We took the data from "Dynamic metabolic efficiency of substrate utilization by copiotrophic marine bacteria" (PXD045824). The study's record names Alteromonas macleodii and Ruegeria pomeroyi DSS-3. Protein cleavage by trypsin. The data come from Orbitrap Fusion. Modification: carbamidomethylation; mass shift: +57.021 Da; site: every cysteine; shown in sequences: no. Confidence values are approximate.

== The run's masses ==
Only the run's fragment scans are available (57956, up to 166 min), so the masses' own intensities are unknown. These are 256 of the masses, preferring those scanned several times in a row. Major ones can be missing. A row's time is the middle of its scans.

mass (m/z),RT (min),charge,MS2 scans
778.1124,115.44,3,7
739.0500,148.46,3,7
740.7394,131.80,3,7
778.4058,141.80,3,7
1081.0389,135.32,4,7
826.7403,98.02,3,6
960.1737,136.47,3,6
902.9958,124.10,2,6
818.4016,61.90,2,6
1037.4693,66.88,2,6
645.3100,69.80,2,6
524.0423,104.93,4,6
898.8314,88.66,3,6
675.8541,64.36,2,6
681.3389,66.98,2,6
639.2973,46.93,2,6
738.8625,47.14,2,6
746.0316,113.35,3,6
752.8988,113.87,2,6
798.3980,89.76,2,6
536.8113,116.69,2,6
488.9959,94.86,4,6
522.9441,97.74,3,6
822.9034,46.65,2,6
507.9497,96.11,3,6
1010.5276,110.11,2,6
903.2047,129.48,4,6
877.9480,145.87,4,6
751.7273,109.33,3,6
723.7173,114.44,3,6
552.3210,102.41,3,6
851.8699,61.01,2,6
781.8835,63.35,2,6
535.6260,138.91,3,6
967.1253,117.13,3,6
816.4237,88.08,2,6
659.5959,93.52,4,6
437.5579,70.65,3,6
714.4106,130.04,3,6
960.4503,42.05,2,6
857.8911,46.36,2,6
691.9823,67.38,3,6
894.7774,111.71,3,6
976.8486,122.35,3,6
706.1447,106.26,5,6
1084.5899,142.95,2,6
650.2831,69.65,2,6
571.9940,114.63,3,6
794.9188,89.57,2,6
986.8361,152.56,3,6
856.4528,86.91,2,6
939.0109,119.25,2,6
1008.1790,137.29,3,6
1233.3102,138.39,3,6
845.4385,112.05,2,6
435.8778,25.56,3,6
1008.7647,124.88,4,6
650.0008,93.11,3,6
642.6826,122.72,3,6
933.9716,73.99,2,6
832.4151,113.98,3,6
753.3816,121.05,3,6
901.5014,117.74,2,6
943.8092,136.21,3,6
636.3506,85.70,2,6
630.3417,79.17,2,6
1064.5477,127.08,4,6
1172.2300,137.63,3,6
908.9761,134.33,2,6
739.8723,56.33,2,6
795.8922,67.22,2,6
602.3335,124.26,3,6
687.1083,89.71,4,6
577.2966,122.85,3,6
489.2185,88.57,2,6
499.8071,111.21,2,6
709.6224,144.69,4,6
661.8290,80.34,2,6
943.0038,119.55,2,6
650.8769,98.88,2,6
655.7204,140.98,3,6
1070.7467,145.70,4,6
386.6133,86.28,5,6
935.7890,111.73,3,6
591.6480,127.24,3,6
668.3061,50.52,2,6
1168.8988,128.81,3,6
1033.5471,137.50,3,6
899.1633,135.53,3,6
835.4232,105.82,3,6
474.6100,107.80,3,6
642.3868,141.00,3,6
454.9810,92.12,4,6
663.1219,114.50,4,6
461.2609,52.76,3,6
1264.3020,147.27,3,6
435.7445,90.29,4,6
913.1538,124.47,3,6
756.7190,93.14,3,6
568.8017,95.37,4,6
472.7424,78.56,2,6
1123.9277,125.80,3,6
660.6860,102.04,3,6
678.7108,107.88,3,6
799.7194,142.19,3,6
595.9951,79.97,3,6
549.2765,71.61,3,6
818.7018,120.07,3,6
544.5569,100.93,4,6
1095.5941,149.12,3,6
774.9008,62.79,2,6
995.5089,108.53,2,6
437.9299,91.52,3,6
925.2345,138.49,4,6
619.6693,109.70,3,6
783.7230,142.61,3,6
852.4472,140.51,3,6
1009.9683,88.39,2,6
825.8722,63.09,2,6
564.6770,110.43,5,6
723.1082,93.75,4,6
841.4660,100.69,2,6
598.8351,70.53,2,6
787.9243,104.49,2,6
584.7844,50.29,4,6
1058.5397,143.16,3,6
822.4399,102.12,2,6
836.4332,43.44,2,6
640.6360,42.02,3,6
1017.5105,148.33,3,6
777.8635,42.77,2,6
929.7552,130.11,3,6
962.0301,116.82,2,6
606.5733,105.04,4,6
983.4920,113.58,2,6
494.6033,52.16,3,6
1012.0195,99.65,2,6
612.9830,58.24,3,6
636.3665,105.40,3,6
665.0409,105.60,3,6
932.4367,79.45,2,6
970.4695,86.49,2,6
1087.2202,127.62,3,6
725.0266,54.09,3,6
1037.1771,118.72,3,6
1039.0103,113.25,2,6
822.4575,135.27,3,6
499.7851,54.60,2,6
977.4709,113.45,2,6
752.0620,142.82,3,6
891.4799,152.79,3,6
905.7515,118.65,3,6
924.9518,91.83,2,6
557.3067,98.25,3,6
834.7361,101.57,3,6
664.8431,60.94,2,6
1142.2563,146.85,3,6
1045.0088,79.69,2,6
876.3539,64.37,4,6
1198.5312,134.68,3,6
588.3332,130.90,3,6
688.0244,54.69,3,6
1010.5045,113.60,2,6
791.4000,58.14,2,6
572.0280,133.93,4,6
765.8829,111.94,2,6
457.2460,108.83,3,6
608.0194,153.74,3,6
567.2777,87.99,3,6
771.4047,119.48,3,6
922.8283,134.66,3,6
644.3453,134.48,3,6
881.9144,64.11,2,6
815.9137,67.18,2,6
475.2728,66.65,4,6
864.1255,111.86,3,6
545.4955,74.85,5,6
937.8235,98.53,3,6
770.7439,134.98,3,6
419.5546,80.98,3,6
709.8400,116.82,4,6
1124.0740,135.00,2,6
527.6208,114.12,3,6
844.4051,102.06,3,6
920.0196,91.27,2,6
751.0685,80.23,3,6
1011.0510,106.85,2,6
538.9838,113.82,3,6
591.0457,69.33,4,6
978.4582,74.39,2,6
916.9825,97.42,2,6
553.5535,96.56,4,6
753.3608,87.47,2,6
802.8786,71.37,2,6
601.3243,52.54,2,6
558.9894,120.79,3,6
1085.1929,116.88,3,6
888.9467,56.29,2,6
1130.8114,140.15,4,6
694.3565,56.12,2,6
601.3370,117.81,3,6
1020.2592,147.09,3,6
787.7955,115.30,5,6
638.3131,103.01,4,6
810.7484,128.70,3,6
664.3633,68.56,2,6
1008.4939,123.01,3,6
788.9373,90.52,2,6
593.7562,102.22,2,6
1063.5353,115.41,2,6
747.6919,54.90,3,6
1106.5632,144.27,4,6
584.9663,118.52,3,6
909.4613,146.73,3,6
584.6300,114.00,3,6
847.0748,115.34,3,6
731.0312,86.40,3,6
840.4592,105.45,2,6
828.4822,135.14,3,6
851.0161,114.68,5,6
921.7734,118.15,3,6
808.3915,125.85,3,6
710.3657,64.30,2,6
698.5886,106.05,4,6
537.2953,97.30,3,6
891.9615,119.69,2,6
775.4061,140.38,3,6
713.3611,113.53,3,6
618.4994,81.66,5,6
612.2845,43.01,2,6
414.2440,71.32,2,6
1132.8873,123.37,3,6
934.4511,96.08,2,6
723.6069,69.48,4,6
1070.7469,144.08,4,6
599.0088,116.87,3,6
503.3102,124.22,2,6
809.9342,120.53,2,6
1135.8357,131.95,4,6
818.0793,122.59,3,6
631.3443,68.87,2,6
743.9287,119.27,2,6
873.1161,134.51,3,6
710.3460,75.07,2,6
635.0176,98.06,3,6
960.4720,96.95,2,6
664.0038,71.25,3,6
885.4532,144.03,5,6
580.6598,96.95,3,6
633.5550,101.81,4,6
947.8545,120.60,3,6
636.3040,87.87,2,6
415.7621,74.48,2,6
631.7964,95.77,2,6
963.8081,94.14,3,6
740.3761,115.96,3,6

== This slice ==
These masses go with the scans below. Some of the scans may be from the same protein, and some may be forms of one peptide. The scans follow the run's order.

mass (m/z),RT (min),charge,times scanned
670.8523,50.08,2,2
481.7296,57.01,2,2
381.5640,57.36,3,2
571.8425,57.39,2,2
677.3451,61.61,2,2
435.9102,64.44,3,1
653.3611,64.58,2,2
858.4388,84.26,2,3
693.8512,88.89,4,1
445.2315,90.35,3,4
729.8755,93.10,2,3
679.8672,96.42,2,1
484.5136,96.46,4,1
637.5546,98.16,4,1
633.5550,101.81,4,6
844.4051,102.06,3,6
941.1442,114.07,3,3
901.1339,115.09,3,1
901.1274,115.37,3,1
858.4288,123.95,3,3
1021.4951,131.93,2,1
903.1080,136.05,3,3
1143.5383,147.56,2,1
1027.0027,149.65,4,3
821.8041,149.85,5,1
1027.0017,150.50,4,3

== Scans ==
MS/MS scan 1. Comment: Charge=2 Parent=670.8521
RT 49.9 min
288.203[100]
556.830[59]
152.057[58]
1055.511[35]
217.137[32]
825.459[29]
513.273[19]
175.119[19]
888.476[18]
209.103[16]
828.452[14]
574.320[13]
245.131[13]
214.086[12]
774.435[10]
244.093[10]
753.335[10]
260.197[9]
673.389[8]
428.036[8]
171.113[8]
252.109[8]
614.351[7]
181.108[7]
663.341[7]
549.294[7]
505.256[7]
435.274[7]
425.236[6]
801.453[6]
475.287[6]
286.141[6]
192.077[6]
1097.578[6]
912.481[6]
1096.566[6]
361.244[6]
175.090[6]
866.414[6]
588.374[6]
Annotation: a2 (217.137) | b2 (245.131) | y2 (260.197) | y3 (361.244) | y4 (475.287) | y9^2 (513.273) | y5 (588.374) | b7 (753.335) | y7 (774.435) | b8 (866.414) | y8 (888.476) | y10 (1096.566) | y10 M+1 (1097.578)
Candidate sequences:
1. MLAHNGEINTLK | 99%
Source protein: Glutamate synthase [NADPH] large chain (gltB, A0A850LJ66)

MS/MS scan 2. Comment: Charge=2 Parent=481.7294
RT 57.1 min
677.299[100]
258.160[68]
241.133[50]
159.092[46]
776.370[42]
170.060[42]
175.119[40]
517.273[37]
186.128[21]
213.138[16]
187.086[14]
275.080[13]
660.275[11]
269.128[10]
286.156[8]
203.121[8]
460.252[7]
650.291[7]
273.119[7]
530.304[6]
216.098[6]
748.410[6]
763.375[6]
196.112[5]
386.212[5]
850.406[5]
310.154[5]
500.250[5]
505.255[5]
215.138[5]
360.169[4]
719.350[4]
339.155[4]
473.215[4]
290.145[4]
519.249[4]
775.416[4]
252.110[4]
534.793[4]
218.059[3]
Annotation: imm W (159.092) | y1 (175.119) | int(CG) (218.059) | a2 (258.160) | y2-17 (273.119) | int(CGG) (275.080) | b2 (286.156) | y2 (290.145) | y6^2 (339.155) | y4 (460.252) | precursor-17^2 (473.215) | y5-17 (500.250) | y5 (517.273) | y6-17 (660.275) | y6 (677.299) | y7 (776.370)
Candidate sequences:
1. WVCGGLDR | 99%
Source protein: Glutamate synthase [NADPH] large chain (gltB, A0A850LJ66)

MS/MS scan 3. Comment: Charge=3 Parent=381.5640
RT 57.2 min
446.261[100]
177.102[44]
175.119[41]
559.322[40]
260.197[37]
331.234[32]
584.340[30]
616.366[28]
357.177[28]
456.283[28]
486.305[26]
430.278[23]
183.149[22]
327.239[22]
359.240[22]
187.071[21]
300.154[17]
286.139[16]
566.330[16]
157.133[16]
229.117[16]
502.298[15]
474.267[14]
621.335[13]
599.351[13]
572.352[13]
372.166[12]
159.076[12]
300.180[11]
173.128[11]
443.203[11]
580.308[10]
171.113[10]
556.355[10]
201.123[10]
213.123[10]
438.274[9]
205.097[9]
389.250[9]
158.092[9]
Annotation: y2 (260.197) | int(GID) (286.139) | int(VEA) (300.154) | b3 (327.239) | y3 (331.234) | int(VEAG) (357.177) | b4-18 (438.274) | y4 (446.261) | b4 (456.283) | b6-18 (566.330) | b6 (584.340) | y6 (616.366)
Candidate sequences:
1. KVVEAGIDALK | 99%
Source protein: Glutamate synthase [NADPH] large chain (gltB, A0A850LJ66)

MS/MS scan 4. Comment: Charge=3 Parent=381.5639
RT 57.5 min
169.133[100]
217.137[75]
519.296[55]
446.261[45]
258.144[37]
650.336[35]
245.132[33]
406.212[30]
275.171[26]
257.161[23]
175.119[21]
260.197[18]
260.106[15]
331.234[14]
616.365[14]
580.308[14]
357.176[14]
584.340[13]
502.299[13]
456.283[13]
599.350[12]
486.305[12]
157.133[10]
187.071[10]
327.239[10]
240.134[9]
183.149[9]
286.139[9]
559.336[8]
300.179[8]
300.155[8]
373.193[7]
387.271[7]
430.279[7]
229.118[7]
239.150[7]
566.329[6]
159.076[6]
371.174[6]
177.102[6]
The same precursor as scan 3 and at about the same time. Shared peaks include scan 3's b3, b4, b6, y2, y3, y4 and y6.
Annotation: y2 (260.197) | int(GID) (286.139) | int(VEA) (300.155) | b3 (327.239) | y3 (331.234) | int(VEAG) (357.176) | y4 (446.261) | b4 (456.283) | b6-18 (566.329) | b6 (584.340) | y6 (616.365)
Candidate sequences:
1. KVVEAGIDALK | 99%
Source protein: Glutamate synthase [NADPH] large chain (gltB, A0A850LJ66)

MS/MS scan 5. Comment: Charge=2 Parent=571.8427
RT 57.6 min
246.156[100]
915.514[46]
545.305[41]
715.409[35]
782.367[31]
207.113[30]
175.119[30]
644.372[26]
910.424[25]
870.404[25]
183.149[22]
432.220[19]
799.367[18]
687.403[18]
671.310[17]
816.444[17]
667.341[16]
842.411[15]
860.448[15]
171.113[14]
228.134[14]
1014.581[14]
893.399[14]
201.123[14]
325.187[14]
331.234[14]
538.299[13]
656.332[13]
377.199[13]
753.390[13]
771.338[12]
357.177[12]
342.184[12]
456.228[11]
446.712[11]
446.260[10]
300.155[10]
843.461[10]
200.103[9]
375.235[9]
Annotation: y3 (331.234) | y4 (446.260) | y7 (687.403) | y8 (816.444) | y9 (915.514) | y10 (1014.581)
Candidate sequences:
1. KVVEAGIDALK | 90%
Source protein: Glutamate synthase [NADPH] large chain (gltB, A0A850LJ66)

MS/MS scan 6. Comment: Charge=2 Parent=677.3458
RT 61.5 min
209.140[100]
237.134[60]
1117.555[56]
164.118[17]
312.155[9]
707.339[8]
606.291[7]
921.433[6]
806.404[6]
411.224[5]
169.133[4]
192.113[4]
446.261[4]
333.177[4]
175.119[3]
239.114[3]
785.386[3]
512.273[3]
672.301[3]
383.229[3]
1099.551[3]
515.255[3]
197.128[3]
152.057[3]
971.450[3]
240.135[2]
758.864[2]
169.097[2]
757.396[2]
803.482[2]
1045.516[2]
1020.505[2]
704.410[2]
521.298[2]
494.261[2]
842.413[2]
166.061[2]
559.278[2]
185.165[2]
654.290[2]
Annotation: int(VP-28) (169.133) | int(VP) (197.128) | a2 (209.140) | b2 (237.134) | int(PVD) (312.155) | y3 (333.177) | int(VPVD) (411.224) | y4 (446.261) | int(PVDVT) (512.273) | y10^2 (559.278) | y5 (606.291) | int(PVDVTC) (672.301) | y6 (707.339) | y7 (806.404) | y8 (921.433) | y9 (1020.505) | y10-18 (1099.551) | y10 (1117.555)
Candidate sequences:
1. HVPVDVTCLGEK | 99%
Source protein: Glutamate synthase [NADPH] large chain (gltB, A0A850LJ66)

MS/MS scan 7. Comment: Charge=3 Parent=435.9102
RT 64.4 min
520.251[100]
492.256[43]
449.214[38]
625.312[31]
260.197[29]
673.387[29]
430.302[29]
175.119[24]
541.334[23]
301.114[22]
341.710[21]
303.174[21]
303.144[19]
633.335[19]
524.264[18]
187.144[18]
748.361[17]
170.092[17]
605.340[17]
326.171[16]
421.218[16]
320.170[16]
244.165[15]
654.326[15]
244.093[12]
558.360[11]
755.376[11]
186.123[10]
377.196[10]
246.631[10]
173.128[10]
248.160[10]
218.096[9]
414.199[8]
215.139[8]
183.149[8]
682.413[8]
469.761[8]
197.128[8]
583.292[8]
Annotation: y3^2 (187.144) | int(DQ) (244.093) | y2 (260.197) | int(DQG) (301.114) | b2-17 (303.144) | b2 (320.170) | int(IDQG) (414.199) | a3 (421.218) | y4 (430.302) | b3 (449.214) | a4 (492.256) | b4 (520.251) | y5-17 (541.334) | y5 (558.360) | a5 (605.340) | b5 (633.335) | y6 (673.387) | b6 (748.361)
Candidate sequences:
1. YREAIDQGLLK | 99%
Source protein: Glutamate synthase [NADPH] large chain (gltB, A0A850LJ66)

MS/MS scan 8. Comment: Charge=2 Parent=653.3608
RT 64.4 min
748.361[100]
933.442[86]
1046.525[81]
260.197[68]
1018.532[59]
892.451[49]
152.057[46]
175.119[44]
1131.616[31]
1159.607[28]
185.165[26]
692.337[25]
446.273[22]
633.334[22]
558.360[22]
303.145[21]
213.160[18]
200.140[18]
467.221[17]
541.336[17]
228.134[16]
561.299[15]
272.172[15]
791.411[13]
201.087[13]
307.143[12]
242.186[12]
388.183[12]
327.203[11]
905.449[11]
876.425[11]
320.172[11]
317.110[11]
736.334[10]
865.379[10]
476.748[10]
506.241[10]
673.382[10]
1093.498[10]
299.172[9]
Same neutral mass as scan 7, in a different charge state and at about the same time. Shared peaks include scan 7's b2, b5, b6, y2, y5 and y6.
Annotation: int(EA) (201.087) | y2-18 (242.186) | y2 (260.197) | int(QGL) (299.172) | b2-17 (303.145) | b2 (320.172) | b8^2 (467.221) | y5-17 (541.336) | y5 (558.360) | b5 (633.334) | y6 (673.382) | b6 (748.361) | b7 (876.425) | a8 (905.449) | b8 (933.442) | a9 (1018.532) | b9 (1046.525) | a10 (1131.616) | b10 (1159.607)
Candidate sequences:
1. YREAIDQGLLK | 99%
Source protein: Glutamate synthase [NADPH] large chain (gltB, A0A850LJ66)

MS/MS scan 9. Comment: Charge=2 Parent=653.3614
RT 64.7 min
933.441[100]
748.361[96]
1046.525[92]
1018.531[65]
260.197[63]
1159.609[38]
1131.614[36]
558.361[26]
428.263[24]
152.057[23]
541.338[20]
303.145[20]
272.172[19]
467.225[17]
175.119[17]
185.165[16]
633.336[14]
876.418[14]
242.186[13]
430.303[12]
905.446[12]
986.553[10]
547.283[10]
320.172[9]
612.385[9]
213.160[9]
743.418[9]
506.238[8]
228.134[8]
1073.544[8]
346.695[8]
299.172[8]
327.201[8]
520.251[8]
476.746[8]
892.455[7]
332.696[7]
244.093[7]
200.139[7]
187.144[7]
The same neutral mass as scan 7, at another charge and at about the same time. Shared peaks include that scan's b2, b4, b5, b6, y2, y4 and y5.
Annotation: y2-18 (242.186) | int(DQ) (244.093) | y2 (260.197) | int(QGL) (299.172) | b2-17 (303.145) | b2 (320.172) | y4 (430.303) | b8^2 (467.225) | b4 (520.251) | y5-17 (541.338) | y5 (558.361) | b5 (633.336) | b6 (748.361) | b7 (876.418) | a8 (905.446) | b8 (933.441) | y9 (986.553) | a9 (1018.531) | b9 (1046.525) | a10 (1131.614) | b10 (1159.609)
Candidate sequences:
1. YREAIDQGLLK | 99%
Source protein: Glutamate synthase [NADPH] large chain (gltB, A0A850LJ66)

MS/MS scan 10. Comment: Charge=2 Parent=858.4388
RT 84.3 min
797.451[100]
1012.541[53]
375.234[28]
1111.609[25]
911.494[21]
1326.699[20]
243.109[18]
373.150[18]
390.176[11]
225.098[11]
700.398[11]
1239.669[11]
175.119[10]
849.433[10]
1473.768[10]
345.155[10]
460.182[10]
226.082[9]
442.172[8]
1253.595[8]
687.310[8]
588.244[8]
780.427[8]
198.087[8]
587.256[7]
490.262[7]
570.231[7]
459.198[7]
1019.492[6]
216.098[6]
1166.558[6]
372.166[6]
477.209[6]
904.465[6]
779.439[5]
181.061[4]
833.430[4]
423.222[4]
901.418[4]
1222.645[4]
Annotation: y1 (175.119) | int(SQ-18) (198.087) | int(SQ) (216.098) | b2-18 (225.098) | b2-17 (226.082) | b2 (243.109) | b3-18 (372.166) | b3-17 (373.150) | y3 (375.234) | b3 (390.176) | int(PPID) (423.222) | b4-18 (459.198) | b4-17 (460.182) | b4 (477.209) | y4 (490.262) | b5-18 (587.256) | b5-17 (588.244) | b6-17 (687.310) | y6 (700.398) | y7-18 (779.439) | y7-17 (780.427) | y7 (797.451) | precursor-18^2 (849.433) | b8-18 (901.418) | y8 (911.494) | y9 (1012.541) | y10 (1111.609) | y11-17 (1222.645) | y11 (1239.669) | y12 (1326.699) | y13 (1473.768)
Candidate sequences:
1. QNFSQVTNPPIDSLR | 99%
Source protein: Glutamate synthase [NADPH] large chain (gltB, A0A850LJ66)

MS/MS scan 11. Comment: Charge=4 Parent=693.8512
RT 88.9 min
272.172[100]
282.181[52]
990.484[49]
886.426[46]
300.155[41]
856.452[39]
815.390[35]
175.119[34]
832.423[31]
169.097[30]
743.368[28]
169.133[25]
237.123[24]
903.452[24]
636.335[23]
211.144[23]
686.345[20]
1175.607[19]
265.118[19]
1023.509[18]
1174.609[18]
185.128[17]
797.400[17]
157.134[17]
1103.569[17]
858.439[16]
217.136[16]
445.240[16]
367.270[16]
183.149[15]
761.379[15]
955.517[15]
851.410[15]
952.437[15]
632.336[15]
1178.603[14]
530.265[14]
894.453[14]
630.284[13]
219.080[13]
Annotation: y5 (445.240) | b6 (686.345) | b7 (815.390) | b8 (886.426) | y18^2 (894.453) | y9 (952.437) | y11 (1178.603)
Candidate sequences:
1. IRSEAEEAVSSGAGHLLLTDQYSGPGK | 90%
Source protein: Glutamate synthase [NADPH] large chain (gltB, A0A850LJ66)
Likely co-fragmented peptide: LPALSAAESAALDR [z=2] - y1 (175.119) | b2 (211.144) | b3 (282.181) | y6 (632.336) | y7 (761.379) | y9 (903.452) | y10 (990.484) | y11 (1103.569) | y12 (1174.609)

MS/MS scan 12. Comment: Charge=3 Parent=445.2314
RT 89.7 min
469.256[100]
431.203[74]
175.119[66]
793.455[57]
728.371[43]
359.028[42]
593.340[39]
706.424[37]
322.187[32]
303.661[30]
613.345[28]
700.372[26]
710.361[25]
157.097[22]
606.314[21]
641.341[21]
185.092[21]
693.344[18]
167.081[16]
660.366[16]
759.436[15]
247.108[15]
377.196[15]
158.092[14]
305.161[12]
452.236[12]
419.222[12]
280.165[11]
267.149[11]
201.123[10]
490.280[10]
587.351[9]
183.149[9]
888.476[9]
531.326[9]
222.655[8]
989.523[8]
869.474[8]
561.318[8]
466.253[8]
Annotation: y1-17 (158.092) | y1 (175.119) | int(LS) (201.123) | a2 (247.108) | y4^2 (303.661) | y2-17 (305.161) | y2 (322.187) | b3 (431.203) | y3 (469.256) | y4 (606.314) | a5 (613.345) | b5 (641.341) | y5 (693.344) | a6 (700.372) | b6-18 (710.361) | b6 (728.371)
Candidate sequences:
1. (-17.03)-QYRPLSHFFR | 99%
Source protein: Glutamate synthase [NADPH] large chain (gltB, A0A850LJ66)
Likely co-fragmented peptide: VGGMTEVEVKER [z=3] - b2 (157.097) | y4 (531.326) | y5 (660.366) | y6 (759.436) | y7 (888.476) | y8 (989.523)

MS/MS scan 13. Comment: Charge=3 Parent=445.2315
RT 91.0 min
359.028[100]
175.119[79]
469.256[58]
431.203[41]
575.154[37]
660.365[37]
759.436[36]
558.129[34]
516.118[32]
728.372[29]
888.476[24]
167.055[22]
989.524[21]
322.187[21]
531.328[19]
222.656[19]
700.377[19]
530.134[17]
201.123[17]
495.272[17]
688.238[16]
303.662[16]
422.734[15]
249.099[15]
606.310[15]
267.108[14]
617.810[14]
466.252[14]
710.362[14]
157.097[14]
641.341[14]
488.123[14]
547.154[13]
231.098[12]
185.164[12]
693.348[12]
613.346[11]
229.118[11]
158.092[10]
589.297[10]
Same precursor as scan 12. The peaks in common include that scan's b5, b6, y1, y2, y3, y4, y4^2 and y5.
Annotation: y1-17 (158.092) | y1 (175.119) | y4^2 (303.662) | y2 (322.187) | b3 (431.203) | y3 (469.256) | y4 (606.310) | a5 (613.346) | b5 (641.341) | y5 (693.348) | a6 (700.377) | b6-18 (710.362) | b6 (728.372)
Candidate sequences:
1. (-17.03)-QYRPLSHFFR | 99%
Source protein: Glutamate synthase [NADPH] large chain (gltB, A0A850LJ66)
Likely co-fragmented peptide: VGGMTEVEVKER [z=3] - b2 (157.097) | y4 (531.328) | y5 (660.365) | y6 (759.436) | y7 (888.476) | y8 (989.524)

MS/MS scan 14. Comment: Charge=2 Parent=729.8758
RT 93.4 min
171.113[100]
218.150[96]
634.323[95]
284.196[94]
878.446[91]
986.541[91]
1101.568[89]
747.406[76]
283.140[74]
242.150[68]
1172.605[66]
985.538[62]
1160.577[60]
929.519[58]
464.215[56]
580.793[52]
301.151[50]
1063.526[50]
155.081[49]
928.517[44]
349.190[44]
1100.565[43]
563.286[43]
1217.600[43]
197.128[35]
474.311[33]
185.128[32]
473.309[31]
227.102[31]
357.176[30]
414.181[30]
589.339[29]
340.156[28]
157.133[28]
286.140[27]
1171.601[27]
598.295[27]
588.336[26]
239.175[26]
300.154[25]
Annotation: y2 (218.150) | b3 (242.150) | int(PGQ) (283.140) | int(IAV) (284.196) | int(AVD) (286.140) | y3 (349.190) | int(PGQM) (414.181) | y4 (464.215) | y5 (563.286) | y11^2 (580.793) | y6 (634.323) | y7 (747.406) | y8 (878.446) | y10 (1063.526) | y11 (1160.577) | y12 (1217.600)
Candidate sequences:
1. GALGPGQMIAVDMAK | 99%
Source protein: Glutamate synthase [NADPH] large chain (gltB, A0A850LJ66)

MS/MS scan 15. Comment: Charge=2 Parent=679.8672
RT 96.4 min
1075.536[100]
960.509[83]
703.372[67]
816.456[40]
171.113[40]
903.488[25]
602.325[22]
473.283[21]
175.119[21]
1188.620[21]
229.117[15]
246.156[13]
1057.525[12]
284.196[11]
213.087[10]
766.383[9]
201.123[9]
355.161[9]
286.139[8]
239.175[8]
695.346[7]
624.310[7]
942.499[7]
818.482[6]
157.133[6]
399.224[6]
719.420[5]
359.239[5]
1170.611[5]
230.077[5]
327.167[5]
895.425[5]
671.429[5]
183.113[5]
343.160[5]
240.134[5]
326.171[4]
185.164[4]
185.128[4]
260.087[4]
Annotation: int(IA-28) (157.133) | b2 (171.113) | y1 (175.119) | int(SL-18) (183.113) | int(IA) (185.128) | int(SL) (201.123) | int(LD) (229.117) | y2 (246.156) | int(DGS) (260.087) | b3 (284.196) | int(LDG) (286.139) | y3 (359.239) | b4 (399.224) | y4 (473.283) | y5 (602.325) | y6 (703.372) | y7 (816.456) | y8 (903.488) | y9-18 (942.499) | y9 (960.509) | y10-18 (1057.525) | y10 (1075.536) | y11-18 (1170.611) | y11 (1188.620)
Candidate sequences:
1. GLLDGSLTENIAR | 99%
Source protein: Glutamate synthase [NADPH] large chain (gltB, A0A850LJ66)
Likely co-fragmented peptide: LNHVAIAVPDLEAASAQYR [z=3] - y5 (624.310) | y6 (695.346) | b7 (719.420) | y7 (766.383) | b8 (818.482) | y8 (895.425)

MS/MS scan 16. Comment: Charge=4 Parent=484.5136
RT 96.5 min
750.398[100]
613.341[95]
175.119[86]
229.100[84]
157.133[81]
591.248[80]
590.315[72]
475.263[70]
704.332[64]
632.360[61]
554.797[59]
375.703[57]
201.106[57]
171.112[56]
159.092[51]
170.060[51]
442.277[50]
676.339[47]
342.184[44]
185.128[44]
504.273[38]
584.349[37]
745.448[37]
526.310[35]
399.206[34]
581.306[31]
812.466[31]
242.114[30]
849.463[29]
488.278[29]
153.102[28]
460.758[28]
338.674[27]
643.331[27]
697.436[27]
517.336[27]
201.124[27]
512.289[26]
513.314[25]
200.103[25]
Annotation: b2-18 (153.102) | int(LA-28) (157.133) | b2 (171.112) | y1 (175.119) | int(LA) (185.128) | int(MP-28) (201.106) | int(MP) (229.100) | int(PMI) (342.184) | y6^2 (375.703) | b4 (399.206) | y8^2 (460.758) | y9^2 (504.273) | y4 (526.310) | y10^2 (554.797) | y11-18^2 (581.306) | y11^2 (590.315) | y5 (613.341) | b6 (643.331) | y6 (750.398) | y7 (849.463)
Candidate sequences:
1. VAMPMILATSAVHSHLTR | 99%
Source protein: Glutamate synthase [NADPH] large chain (gltB, A0A850LJ66)
Likely co-fragmented peptide: FRDDGILDLTGVK [z=3] - y5 (517.336) | b5 (591.248) | y6 (632.360) | b6 (704.332) | y7 (745.448)

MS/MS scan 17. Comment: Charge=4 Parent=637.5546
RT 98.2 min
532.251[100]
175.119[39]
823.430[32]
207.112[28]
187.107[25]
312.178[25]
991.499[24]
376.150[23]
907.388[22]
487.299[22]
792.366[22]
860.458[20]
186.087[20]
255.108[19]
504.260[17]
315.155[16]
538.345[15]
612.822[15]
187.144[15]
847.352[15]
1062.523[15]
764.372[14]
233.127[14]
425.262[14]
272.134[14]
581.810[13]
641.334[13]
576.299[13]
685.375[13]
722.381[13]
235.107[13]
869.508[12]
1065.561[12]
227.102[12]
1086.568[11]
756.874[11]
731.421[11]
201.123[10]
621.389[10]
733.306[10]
Annotation: y1 (175.119) | int(QG) (186.087) | int(PE) (227.102) | b2-17 (255.108) | b2 (272.134) | y2 (312.178) | b5^2 (315.155) | int(PYD) (376.150) | y3 (425.262) | b4 (532.251) | y4 (538.345) | y10^2 (612.822) | y11^2 (641.334) | y5 (685.375) | y14^2 (756.874) | a6 (764.372) | b6 (792.366) | y7 (869.508) | b7 (907.388)
Candidate sequences:
1. DRPYPYDQGSSGPEEALM(+15.99)LLHR | 99%
Source protein: Glucose-6-phosphate 1-dehydrogenase (zwf-2, Q5LP19)

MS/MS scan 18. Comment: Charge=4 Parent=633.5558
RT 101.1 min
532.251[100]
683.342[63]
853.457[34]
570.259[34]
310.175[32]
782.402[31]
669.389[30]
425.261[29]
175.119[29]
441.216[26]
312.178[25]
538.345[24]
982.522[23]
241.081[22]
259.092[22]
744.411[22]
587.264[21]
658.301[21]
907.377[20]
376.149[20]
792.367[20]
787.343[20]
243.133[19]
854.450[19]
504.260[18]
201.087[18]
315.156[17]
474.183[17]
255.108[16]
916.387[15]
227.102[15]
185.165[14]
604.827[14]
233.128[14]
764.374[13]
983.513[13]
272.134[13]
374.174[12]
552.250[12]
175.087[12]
Relative to scan 17, this peptide measures about 16.00 Da lighter. Recurring here: scan 17's b2, b4, b5^2, b6, y1, y2, y3 and y4. Shifted by that mass, divided by the ion's charge: that scan's y5 to 669.389, y10^2 to 604.827.
Annotation: y1 (175.119) | b2-17 (255.108) | b2 (272.134) | y2 (312.178) | b5^2 (315.156) | int(PYD) (376.149) | y3 (425.261) | a4 (504.260) | b4 (532.251) | y4 (538.345) | y10^2 (604.827) | y5 (669.389) | a6 (764.374) | b6 (792.367)
Candidate sequences:
1. DRPYPYDQGSSGPEEALMLLHR | 99%
Source protein: Glucose-6-phosphate 1-dehydrogenase (zwf-2, Q5LP19)
Likely co-fragmented peptide: DKDDIAEEEAVLEMYK [z=3] - y2 (310.175) | y3 (441.216) | b4 (474.183) | y4 (570.259) | b5 (587.264) | b6 (658.301) | y5 (683.342) | b7 (787.343) | b8 (916.387)

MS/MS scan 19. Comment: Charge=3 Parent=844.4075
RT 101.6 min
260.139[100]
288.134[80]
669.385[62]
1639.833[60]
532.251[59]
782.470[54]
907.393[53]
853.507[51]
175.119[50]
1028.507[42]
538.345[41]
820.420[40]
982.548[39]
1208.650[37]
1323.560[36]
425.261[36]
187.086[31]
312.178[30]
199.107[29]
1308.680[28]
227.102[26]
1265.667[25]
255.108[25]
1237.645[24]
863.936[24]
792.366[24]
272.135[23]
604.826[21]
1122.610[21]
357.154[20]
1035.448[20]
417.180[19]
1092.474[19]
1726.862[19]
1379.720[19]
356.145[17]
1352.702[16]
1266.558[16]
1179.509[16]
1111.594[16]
Same neutral mass as scan 18, at another charge. The peaks in common include scan 18's b4, b6, y1, y2, y3, y4, y5 and y10^2.
Annotation: y1 (175.119) | int(PE-28) (199.107) | int(PE) (227.102) | b2-17 (255.108) | b2 (272.135) | y2 (312.178) | int(PEE) (356.145) | y3 (425.261) | b4 (532.251) | y4 (538.345) | y10^2 (604.826) | y5 (669.385) | y6 (782.470) | b6 (792.366) | y7 (853.507) | b7 (907.393) | y8 (982.548) | b8 (1035.448) | b9 (1092.474) | y9 (1111.594) | b10 (1179.509) | y10 (1208.650) | y11 (1265.667) | b12 (1323.560) | y12 (1352.702)
Candidate sequences:
1. DRPYPYDQGSSGPEEALMLLHR | 99%
Source protein: Glucose-6-phosphate 1-dehydrogenase (zwf-2, Q5LP19)

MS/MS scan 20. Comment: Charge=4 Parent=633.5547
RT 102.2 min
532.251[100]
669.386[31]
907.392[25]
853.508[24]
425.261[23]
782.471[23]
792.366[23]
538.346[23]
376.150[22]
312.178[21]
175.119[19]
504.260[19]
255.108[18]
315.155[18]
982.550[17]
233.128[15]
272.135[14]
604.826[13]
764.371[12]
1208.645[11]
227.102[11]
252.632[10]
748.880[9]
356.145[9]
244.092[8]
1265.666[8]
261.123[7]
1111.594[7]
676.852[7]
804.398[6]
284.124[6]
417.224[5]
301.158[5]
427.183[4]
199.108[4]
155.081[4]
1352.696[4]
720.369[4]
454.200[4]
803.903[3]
Same precursor as scan 18. Recurring here: scan 18's b5^2, b6, y1, y2, y3, y4, y5 and y10^2.
Annotation: int(GP) (155.081) | y1 (175.119) | int(PE-28) (199.108) | int(PE) (227.102) | int(PY-28) (233.128) | int(DQ) (244.092) | b2-17 (255.108) | int(PY) (261.123) | b2 (272.135) | int(GPE) (284.124) | y2 (312.178) | b5^2 (315.155) | int(PEE) (356.145) | int(PYD) (376.150) | int(RPY) (417.224) | y3 (425.261) | int(PEEA) (427.183) | b7^2 (454.200) | b4 (532.251) | y4 (538.346) | y10^2 (604.826) | y5 (669.386) | y12^2 (676.852) | y13^2 (720.369) | y14^2 (748.880) | a6 (764.371) | y6 (782.471) | b6 (792.366) | y15-18^2 (803.903) | y15-17^2 (804.398) | y7 (853.508) | b7 (907.392) | y8 (982.550) | y9 (1111.594) | y10 (1208.645) | y11 (1265.666) | y12 (1352.696)
Candidate sequences:
1. DRPYPYDQGSSGPEEALMLLHR | 99%
Source protein: Glucose-6-phosphate 1-dehydrogenase (zwf-2, Q5LP19)

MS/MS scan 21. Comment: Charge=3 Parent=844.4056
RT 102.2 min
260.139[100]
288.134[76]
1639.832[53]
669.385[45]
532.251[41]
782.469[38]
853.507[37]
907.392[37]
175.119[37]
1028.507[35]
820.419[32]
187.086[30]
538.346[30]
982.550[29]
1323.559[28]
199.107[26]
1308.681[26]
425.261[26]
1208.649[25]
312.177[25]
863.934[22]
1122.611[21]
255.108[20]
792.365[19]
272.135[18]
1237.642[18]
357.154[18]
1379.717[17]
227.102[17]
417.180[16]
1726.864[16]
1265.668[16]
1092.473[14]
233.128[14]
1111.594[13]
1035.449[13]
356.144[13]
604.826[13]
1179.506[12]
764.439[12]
Same neutral mass as scan 18, in a different charge state. The peaks in common include scan 18's b4, b6, y1, y2, y3, y4, y5 and y10^2.
Annotation: y1 (175.119) | int(PE-28) (199.107) | int(PE) (227.102) | b2-17 (255.108) | b2 (272.135) | y2 (312.177) | int(PEE) (356.144) | y3 (425.261) | b4 (532.251) | y4 (538.346) | y10^2 (604.826) | y5 (669.385) | y6 (782.469) | b6 (792.365) | y7 (853.507) | b7 (907.392) | y8 (982.550) | b8 (1035.449) | b9 (1092.473) | y9 (1111.594) | b10 (1179.506) | y10 (1208.649) | y11 (1265.668) | b12 (1323.559)
Candidate sequences:
1. DRPYPYDQGSSGPEEALMLLHR | 99%
Source protein: Glucose-6-phosphate 1-dehydrogenase (zwf-2, Q5LP19)

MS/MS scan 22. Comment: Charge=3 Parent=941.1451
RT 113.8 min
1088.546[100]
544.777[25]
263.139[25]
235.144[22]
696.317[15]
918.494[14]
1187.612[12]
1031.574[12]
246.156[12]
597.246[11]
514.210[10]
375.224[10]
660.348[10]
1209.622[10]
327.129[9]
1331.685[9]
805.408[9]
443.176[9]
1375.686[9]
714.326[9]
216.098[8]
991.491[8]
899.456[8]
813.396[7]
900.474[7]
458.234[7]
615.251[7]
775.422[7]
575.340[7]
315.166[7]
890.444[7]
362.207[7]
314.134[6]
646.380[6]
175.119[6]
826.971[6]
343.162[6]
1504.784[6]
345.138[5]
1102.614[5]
Annotation: int(AGS) (216.098) | a2 (235.144) | b2 (263.139) | int(PTD) (314.134) | int(GDGL) (343.162) | int(AGSE) (345.138) | b3 (362.207) | y3 (375.224) | int(PTDE) (443.176) | int(PTDEA) (514.210) | y10^2 (544.777) | y5 (575.340) | y6 (646.380) | y7 (775.422) | b8 (805.408) | y8 (890.444) | b9-18 (900.474) | b9 (918.494) | y9 (991.491) | b10 (1031.574) | y10 (1088.546) | b11 (1102.614) | y11 (1187.612)
Candidate sequences:
1. YVVTGDGLLIAGSEAGMVPTDEATVVEK | 99%
Source protein: Glutamate synthase [NADPH] large chain (gltB, A0A850LJ66)

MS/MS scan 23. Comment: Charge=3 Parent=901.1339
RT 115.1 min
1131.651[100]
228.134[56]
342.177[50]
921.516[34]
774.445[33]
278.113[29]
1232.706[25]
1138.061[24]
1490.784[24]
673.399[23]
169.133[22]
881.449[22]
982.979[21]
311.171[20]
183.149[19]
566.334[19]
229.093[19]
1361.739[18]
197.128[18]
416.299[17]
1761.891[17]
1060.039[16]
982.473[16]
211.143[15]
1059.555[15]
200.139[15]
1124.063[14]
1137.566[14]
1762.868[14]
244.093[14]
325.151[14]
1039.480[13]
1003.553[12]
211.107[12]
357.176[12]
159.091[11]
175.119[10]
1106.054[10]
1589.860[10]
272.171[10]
Annotation: int(PL-28) (183.149) | a2 (200.139) | b2-17 (211.107) | int(PL) (211.143) | b2 (228.134) | int(NN) (229.093) | int(DQ) (244.093) | b3-17 (325.151) | b3 (342.177) | int(NLE) (357.176) | y3 (416.299) | y10^2 (566.334) | y6 (673.399) | y7 (774.445) | y16^2 (881.449) | y8 (921.516) | y20^2 (1124.063) | y10 (1131.651) | y11 (1232.706) | y12 (1361.739) | y13 (1490.784) | y14 (1589.860) | y16 (1761.891) | b16-18 (1762.868)
Candidate sequences:
1. INNLEDQLGDVEETPLFTGAELRK | 90%
Source protein: Glutamate synthase [NADPH] large chain (gltB, A0A850LJ66)

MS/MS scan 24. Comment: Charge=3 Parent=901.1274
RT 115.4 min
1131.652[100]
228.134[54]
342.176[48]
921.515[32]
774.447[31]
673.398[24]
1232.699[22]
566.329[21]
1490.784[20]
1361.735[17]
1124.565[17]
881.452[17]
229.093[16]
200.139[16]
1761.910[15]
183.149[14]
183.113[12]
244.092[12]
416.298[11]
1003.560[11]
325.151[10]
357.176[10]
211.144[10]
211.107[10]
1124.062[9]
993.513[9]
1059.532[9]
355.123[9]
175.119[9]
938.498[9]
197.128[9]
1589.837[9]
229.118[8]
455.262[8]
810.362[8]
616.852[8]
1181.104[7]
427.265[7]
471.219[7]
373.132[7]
Same precursor as scan 23 and at about the same time. The peaks in common include that scan's y10, y10^2, y11, y12, y13, y16, y16^2 and y20^2.
Annotation: int(PL-28) (183.149) | a2 (200.139) | b2-17 (211.107) | int(PL) (211.144) | b2 (228.134) | int(NN) (229.093) | int(VE) (229.118) | int(DQ) (244.092) | b3-17 (325.151) | b3 (342.176) | int(EDQ-18) (355.123) | int(NLE) (357.176) | int(EDQ) (373.132) | y3 (416.298) | a4 (427.265) | b4 (455.262) | int(NNLE) (471.219) | y10^2 (566.329) | y11^2 (616.852) | y6 (673.398) | y7 (774.447) | b7-17 (810.362) | y16^2 (881.452) | y8 (921.515) | y18-17^2 (993.513) | y19^2 (1059.532) | y20^2 (1124.062) | y20^2 M+1 (1124.565) | y10 (1131.652) | y11 (1232.699) | y12 (1361.735) | y13 (1490.784) | y16 (1761.910)
Candidate sequences:
1. INNLEDQLGDVEETPLFTGAELRK | 99%
Source protein: Glutamate synthase [NADPH] large chain (gltB, A0A850LJ66)

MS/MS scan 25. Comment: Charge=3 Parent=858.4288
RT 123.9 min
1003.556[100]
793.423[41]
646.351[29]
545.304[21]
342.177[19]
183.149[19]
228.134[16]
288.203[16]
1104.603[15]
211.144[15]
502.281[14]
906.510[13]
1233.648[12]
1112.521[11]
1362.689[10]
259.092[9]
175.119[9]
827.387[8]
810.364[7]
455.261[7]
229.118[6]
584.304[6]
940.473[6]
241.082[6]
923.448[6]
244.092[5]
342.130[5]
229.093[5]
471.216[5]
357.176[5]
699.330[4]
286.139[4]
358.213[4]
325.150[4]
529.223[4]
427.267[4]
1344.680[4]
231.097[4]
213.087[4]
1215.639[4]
Relative to scan 24, this peptide measures about 128.10 Da lighter. The peaks in common include scan 24's b2, b3 and b4. Shifted by that mass: scan 24's y3 to 288.203 (y2 here), y6 to 545.304 (y5 here), y7 to 646.351 (y6 here), y8 to 793.423 (y7 here), y10 to 1003.556 (y9 here).
Annotation: y1 (175.119) | int(PL-28) (183.149) | int(PL) (211.144) | int(ET-18) (213.087) | b2 (228.134) | int(NN) (229.093) | int(VE) (229.118) | int(ET) (231.097) | int(EE-18) (241.082) | int(DQ) (244.092) | int(EE) (259.092) | int(LGD) (286.139) | y2 (288.203) | b3-17 (325.150) | b3 (342.177) | int(NLE) (357.176) | int(PLF) (358.213) | a4 (427.267) | b4 (455.261) | int(NNLE) (471.216) | y9^2 (502.281) | y5 (545.304) | b5 (584.304) | y6 (646.351) | b6 (699.330) | y7 (793.423) | b7-17 (810.364) | b7 (827.387) | y8 (906.510) | b8-17 (923.448) | b8 (940.473) | y9 (1003.556) | y10 (1104.603) | b10 (1112.521) | y11-18 (1215.639) | y11 (1233.648) | y12-18 (1344.680) | y12 (1362.689)
Candidate sequences:
1. INNLEDQLGDVEETPLFTGAELR | 99%
Source protein: Glutamate synthase [NADPH] large chain (gltB, A0A850LJ66)

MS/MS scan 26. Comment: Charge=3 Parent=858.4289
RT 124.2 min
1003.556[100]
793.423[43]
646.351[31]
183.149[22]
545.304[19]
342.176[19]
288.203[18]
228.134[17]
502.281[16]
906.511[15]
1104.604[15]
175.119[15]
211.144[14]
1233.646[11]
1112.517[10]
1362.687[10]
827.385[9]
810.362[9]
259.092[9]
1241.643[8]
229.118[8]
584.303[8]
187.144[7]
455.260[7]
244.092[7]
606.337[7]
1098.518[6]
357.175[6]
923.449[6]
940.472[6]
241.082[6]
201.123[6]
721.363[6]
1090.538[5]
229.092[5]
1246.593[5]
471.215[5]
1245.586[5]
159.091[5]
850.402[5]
Same precursor as scan 25 and at about the same time. Shared peaks include scan 25's y6, y7, y8, y9, y9^2, y10, y11 and y12.
Annotation: y1 (175.119) | int(PL-28) (183.149) | int(VE-28) (201.123) | int(PL) (211.144) | b2 (228.134) | int(NN) (229.092) | int(VE) (229.118) | int(EE-18) (241.082) | int(DQ) (244.092) | int(EE) (259.092) | y2 (288.203) | b3 (342.176) | int(NLE) (357.175) | b4 (455.260) | y9^2 (502.281) | y5 (545.304) | b5 (584.303) | y6 (646.351) | y7 (793.423) | b7-17 (810.362) | b7 (827.385) | y8 (906.511) | b8-17 (923.449) | b8 (940.472) | y9 (1003.556) | y10 (1104.604) | b10 (1112.517) | y11 (1233.646) | y12 (1362.687)
Candidate sequences:
1. INNLEDQLGDVEETPLFTGAELR | 99%
Source protein: Glutamate synthase [NADPH] large chain (gltB, A0A850LJ66)

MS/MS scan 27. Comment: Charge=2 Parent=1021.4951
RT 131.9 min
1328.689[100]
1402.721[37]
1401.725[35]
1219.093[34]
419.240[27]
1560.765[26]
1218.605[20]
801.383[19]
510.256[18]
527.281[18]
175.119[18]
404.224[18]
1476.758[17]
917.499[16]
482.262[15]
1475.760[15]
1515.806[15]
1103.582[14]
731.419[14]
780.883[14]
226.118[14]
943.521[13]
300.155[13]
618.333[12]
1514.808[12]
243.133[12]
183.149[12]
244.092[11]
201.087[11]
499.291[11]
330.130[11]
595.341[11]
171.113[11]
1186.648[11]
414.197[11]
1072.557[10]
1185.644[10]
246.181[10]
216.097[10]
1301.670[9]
Annotation: y1 (175.119) | y3 (419.240) | y5 (618.333) | y6 (731.419) | y7 (917.499) | y8 (1103.582) | y10 (1328.689) | y11 (1475.760) | y11 M+1 (1476.758)
Candidate sequences:
1. YSTNTFPQWWLAQPFR | 99%
Source protein: Glutamate synthase [NADPH] large chain (gltB, A0A850LJ66)
Likely co-fragmented peptide: GLENLITDLEANNGELVVK [z=2] - b2 (171.113) | y2 (246.181) | b3 (300.155) | b4 (414.197) | b5 (527.281) | y9 (943.521) | y10 (1072.557) | y11 (1185.644) | y13 (1401.725) | y14 (1514.808)

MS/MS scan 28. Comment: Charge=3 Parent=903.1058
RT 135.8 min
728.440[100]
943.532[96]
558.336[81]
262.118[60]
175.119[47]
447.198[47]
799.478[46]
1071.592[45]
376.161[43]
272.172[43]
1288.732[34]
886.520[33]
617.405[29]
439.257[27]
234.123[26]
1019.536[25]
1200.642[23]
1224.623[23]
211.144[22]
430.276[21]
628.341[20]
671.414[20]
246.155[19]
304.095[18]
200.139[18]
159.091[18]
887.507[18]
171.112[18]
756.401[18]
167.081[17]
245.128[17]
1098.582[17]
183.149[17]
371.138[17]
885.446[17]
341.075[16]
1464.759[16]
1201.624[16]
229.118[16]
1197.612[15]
Annotation: int(GL) (171.112) | y1 (175.119) | int(PL-28) (183.149) | int(PL) (211.144) | int(VE) (229.118) | a2 (234.123) | y2 (246.155) | b2 (262.118) | b3 (376.161) | y4 (430.276) | int(PLVE) (439.257) | b4 (447.198) | y6 (558.336) | y7 (671.414) | y8 (728.440) | b7 (756.401) | y9 (799.478) | b8 (885.446) | y11 (943.532) | y12 (1071.592) | y13 (1200.642)
Candidate sequences:
1. NFNAPLVEIDCSFEQGSAGLGAALAR | 99%
Source protein: Glutamate synthase [NADPH] large chain (gltB, A0A850LJ66)

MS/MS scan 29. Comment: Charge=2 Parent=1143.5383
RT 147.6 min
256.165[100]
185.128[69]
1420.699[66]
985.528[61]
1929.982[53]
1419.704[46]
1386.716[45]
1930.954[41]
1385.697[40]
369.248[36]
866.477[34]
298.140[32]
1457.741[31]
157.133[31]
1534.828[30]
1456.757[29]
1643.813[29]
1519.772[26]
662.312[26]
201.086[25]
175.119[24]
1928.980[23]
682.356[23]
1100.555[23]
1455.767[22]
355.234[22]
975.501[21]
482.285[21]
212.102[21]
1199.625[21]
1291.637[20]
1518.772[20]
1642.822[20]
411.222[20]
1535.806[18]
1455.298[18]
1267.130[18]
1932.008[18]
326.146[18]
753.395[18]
Annotation: y5 (662.312) | y8 (985.528) | y9 (1100.555) | y10 (1199.625) | y11 (1385.697) | y12 (1456.757) | y13 (1642.822) | y13 M+1 (1643.813)
Candidate sequences:
1. GDEAEAAWAWVDPIIAEWEK | 90%
Source protein: Glucose-6-phosphate 1-dehydrogenase (zwf-2, Q5LP19)
Likely co-fragmented peptide: AIALVTPNNPGGVEYPAELVGAFYDLAAEHGLR [z=3] - y1 (175.119) | b2 (185.128) | b3 (256.165) | b4 (369.248) | y4 (482.285) | y6 (682.356) | y7 (753.395) | y8 (866.477) | y11 (1291.637) | y13 (1419.704) | y14 (1518.772) | y18 (1928.980)

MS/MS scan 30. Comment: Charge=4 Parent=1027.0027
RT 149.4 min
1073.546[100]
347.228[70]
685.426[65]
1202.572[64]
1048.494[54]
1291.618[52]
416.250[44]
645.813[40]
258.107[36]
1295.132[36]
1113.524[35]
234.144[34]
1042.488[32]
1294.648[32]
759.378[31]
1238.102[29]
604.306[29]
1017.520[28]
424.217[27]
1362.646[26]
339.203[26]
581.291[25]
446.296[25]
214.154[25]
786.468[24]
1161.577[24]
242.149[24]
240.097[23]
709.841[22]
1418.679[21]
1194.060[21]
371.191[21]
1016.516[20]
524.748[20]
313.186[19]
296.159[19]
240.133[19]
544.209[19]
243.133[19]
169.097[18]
Annotation: int(AP) (169.097) | a2 (214.154) | y2 (234.144) | int(EQ-18) (240.097) | int(PAA) (240.133) | b2 (242.149) | int(EL) (243.133) | int(EQ) (258.107) | b3-17 (296.159) | b3 (313.186) | int(PAAV) (339.203) | y3 (347.228) | int(LEQ) (371.191) | b5-17 (424.217) | y4 (446.296) | int(PMAED) (544.209) | b6 (604.306) | y7 (685.426) | y8 (786.468) | y10 (1016.516) | b10 (1048.494) | y11 (1073.546) | b11 (1161.577) | y24-17^2 (1194.060) | y24^2 (1202.572) | y25^2 (1238.102) | y13 (1291.618) | y26^2 (1294.648) | y14 (1362.646) | b13 (1418.679)
Candidate sequences:
1. QIAAGYSVEELEQVLAPMAEDGKEALASMGDDTPAAVLSK | 90%
Source protein: Glutamate synthase [NADPH] large chain (gltB, A0A850LJ66)

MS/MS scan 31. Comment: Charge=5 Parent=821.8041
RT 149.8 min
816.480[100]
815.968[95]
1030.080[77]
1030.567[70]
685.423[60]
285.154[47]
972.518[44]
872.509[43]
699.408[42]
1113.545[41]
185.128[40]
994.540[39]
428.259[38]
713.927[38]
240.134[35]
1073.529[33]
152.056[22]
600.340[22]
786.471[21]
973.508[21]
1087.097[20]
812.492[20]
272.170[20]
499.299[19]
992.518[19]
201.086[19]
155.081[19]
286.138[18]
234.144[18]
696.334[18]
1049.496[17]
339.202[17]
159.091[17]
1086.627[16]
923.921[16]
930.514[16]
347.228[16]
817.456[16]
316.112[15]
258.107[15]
Same neutral mass as scan 30, at another charge and at about the same time. Shared peaks include that scan's y2, y3, y7 and y8.
Annotation: y2 (234.144) | y3 (347.228) | y7 (685.423) | y8 (786.471)
Candidate sequences:
1. QIAAGYSVEELEQVLAPMAEDGKEALASMGDDTPAAVLSK | 60%
Source protein: Glutamate synthase [NADPH] large chain (gltB, A0A850LJ66), if the peptide is right

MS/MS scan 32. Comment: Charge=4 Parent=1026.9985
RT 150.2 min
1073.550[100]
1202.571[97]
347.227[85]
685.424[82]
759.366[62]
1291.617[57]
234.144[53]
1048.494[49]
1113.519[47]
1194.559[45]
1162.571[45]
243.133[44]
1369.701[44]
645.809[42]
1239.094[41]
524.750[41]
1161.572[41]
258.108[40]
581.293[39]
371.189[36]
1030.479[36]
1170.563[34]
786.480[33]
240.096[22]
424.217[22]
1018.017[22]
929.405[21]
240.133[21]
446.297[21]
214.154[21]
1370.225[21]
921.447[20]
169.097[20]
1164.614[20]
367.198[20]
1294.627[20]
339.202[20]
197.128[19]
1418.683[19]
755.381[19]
The same precursor as scan 30. Recurring here: that scan's y3, y4, y7, y8, y11, y13, y24^2 and y26^2.
Annotation: int(AP) (169.097) | a2 (214.154) | y2 (234.144) | int(EQ-18) (240.096) | int(PAA) (240.133) | int(EL) (243.133) | int(EQ) (258.108) | int(PAAV) (339.202) | y3 (347.227) | b4-17 (367.198) | int(LEQ) (371.189) | b5-17 (424.217) | y4 (446.297) | y7 (685.424) | y8 (786.480) | b10-18 (1030.479) | b10 (1048.494) | y11 (1073.550) | b11 (1161.572) | b11 M+1 (1162.571) | y24^2 (1202.571) | y13 (1291.617) | y26^2 (1294.627) | b13 (1418.683)
Candidate sequences:
1. QIAAGYSVEELEQVLAPMAEDGKEALASMGDDTPAAVLSK | 90%
Source protein: Glutamate synthase [NADPH] large chain (gltB, A0A850LJ66)

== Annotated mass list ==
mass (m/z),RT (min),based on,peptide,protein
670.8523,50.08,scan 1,MLAHNGEINTLK,gltB
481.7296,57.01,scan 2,WVCGGLDR,gltB
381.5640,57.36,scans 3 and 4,KVVEAGIDALK,gltB
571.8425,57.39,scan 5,KVVEAGIDALK,gltB
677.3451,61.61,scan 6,HVPVDVTCLGEK,gltB
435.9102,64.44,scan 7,YREAIDQGLLK,gltB
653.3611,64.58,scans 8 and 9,YREAIDQGLLK,gltB
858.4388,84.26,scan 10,QNFSQVTNPPIDSLR,gltB
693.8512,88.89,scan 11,IRSEAEEAVSSGAGHLLLTDQYSGPGK,gltB
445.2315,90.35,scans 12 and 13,(-17.03)-QYRPLSHFFR,gltB
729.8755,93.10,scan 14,GALGPGQMIAVDMAK,gltB
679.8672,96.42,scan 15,GLLDGSLTENIAR,gltB
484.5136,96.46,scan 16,VAMPMILATSAVHSHLTR,gltB
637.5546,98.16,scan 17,DRPYPYDQGSSGPEEALM(+15.99)LLHR,zwf-2
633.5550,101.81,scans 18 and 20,DRPYPYDQGSSGPEEALMLLHR,zwf-2
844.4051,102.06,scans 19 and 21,DRPYPYDQGSSGPEEALMLLHR,zwf-2
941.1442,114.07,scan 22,YVVTGDGLLIAGSEAGMVPTDEATVVEK,gltB
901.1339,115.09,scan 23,INNLEDQLGDVEETPLFTGAELRK,gltB
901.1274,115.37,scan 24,INNLEDQLGDVEETPLFTGAELRK,gltB
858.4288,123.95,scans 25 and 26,INNLEDQLGDVEETPLFTGAELR,gltB
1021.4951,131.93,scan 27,YSTNTFPQWWLAQPFR,gltB
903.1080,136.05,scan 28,NFNAPLVEIDCSFEQGSAGLGAALAR,gltB
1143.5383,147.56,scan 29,GDEAEAAWAWVDPIIAEWEK,zwf-2
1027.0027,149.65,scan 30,QIAAGYSVEELEQVLAPMAEDGKEALASMGDDTPAAVLSK,gltB
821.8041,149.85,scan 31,QIAAGYSVEELEQVLAPMAEDGKEALASMGDDTPAAVLSK (uncertain),"gltB, if the peptide is right"
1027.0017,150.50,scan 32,QIAAGYSVEELEQVLAPMAEDGKEALASMGDDTPAAVLSK,gltB

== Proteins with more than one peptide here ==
- Scans 1, 2, 3, 4, 5, 6, 7, 8, 9, 10, 11, 12, 13, 14, 15, 16, 22, 23, 24, 25, 26, 27, 28, 30 and 32: 17 peptides of Glutamate synthase [NADPH] large chain (gltB, A0A850LJ66). These scans cover residues 49-59, 143-154, 245-272, 375-382, 390-432, 458-481, 483-547, 593-663 and 712-735 of its 1510 residues. Scan 31 may belong here too.
- Scans 17, 18, 19, 20, 21 and 29: 2 peptides of Glucose-6-phosphate 1-dehydrogenase (zwf-2, Q5LP19). These scans cover residues 430-449 and 452-473 of its 483 residues.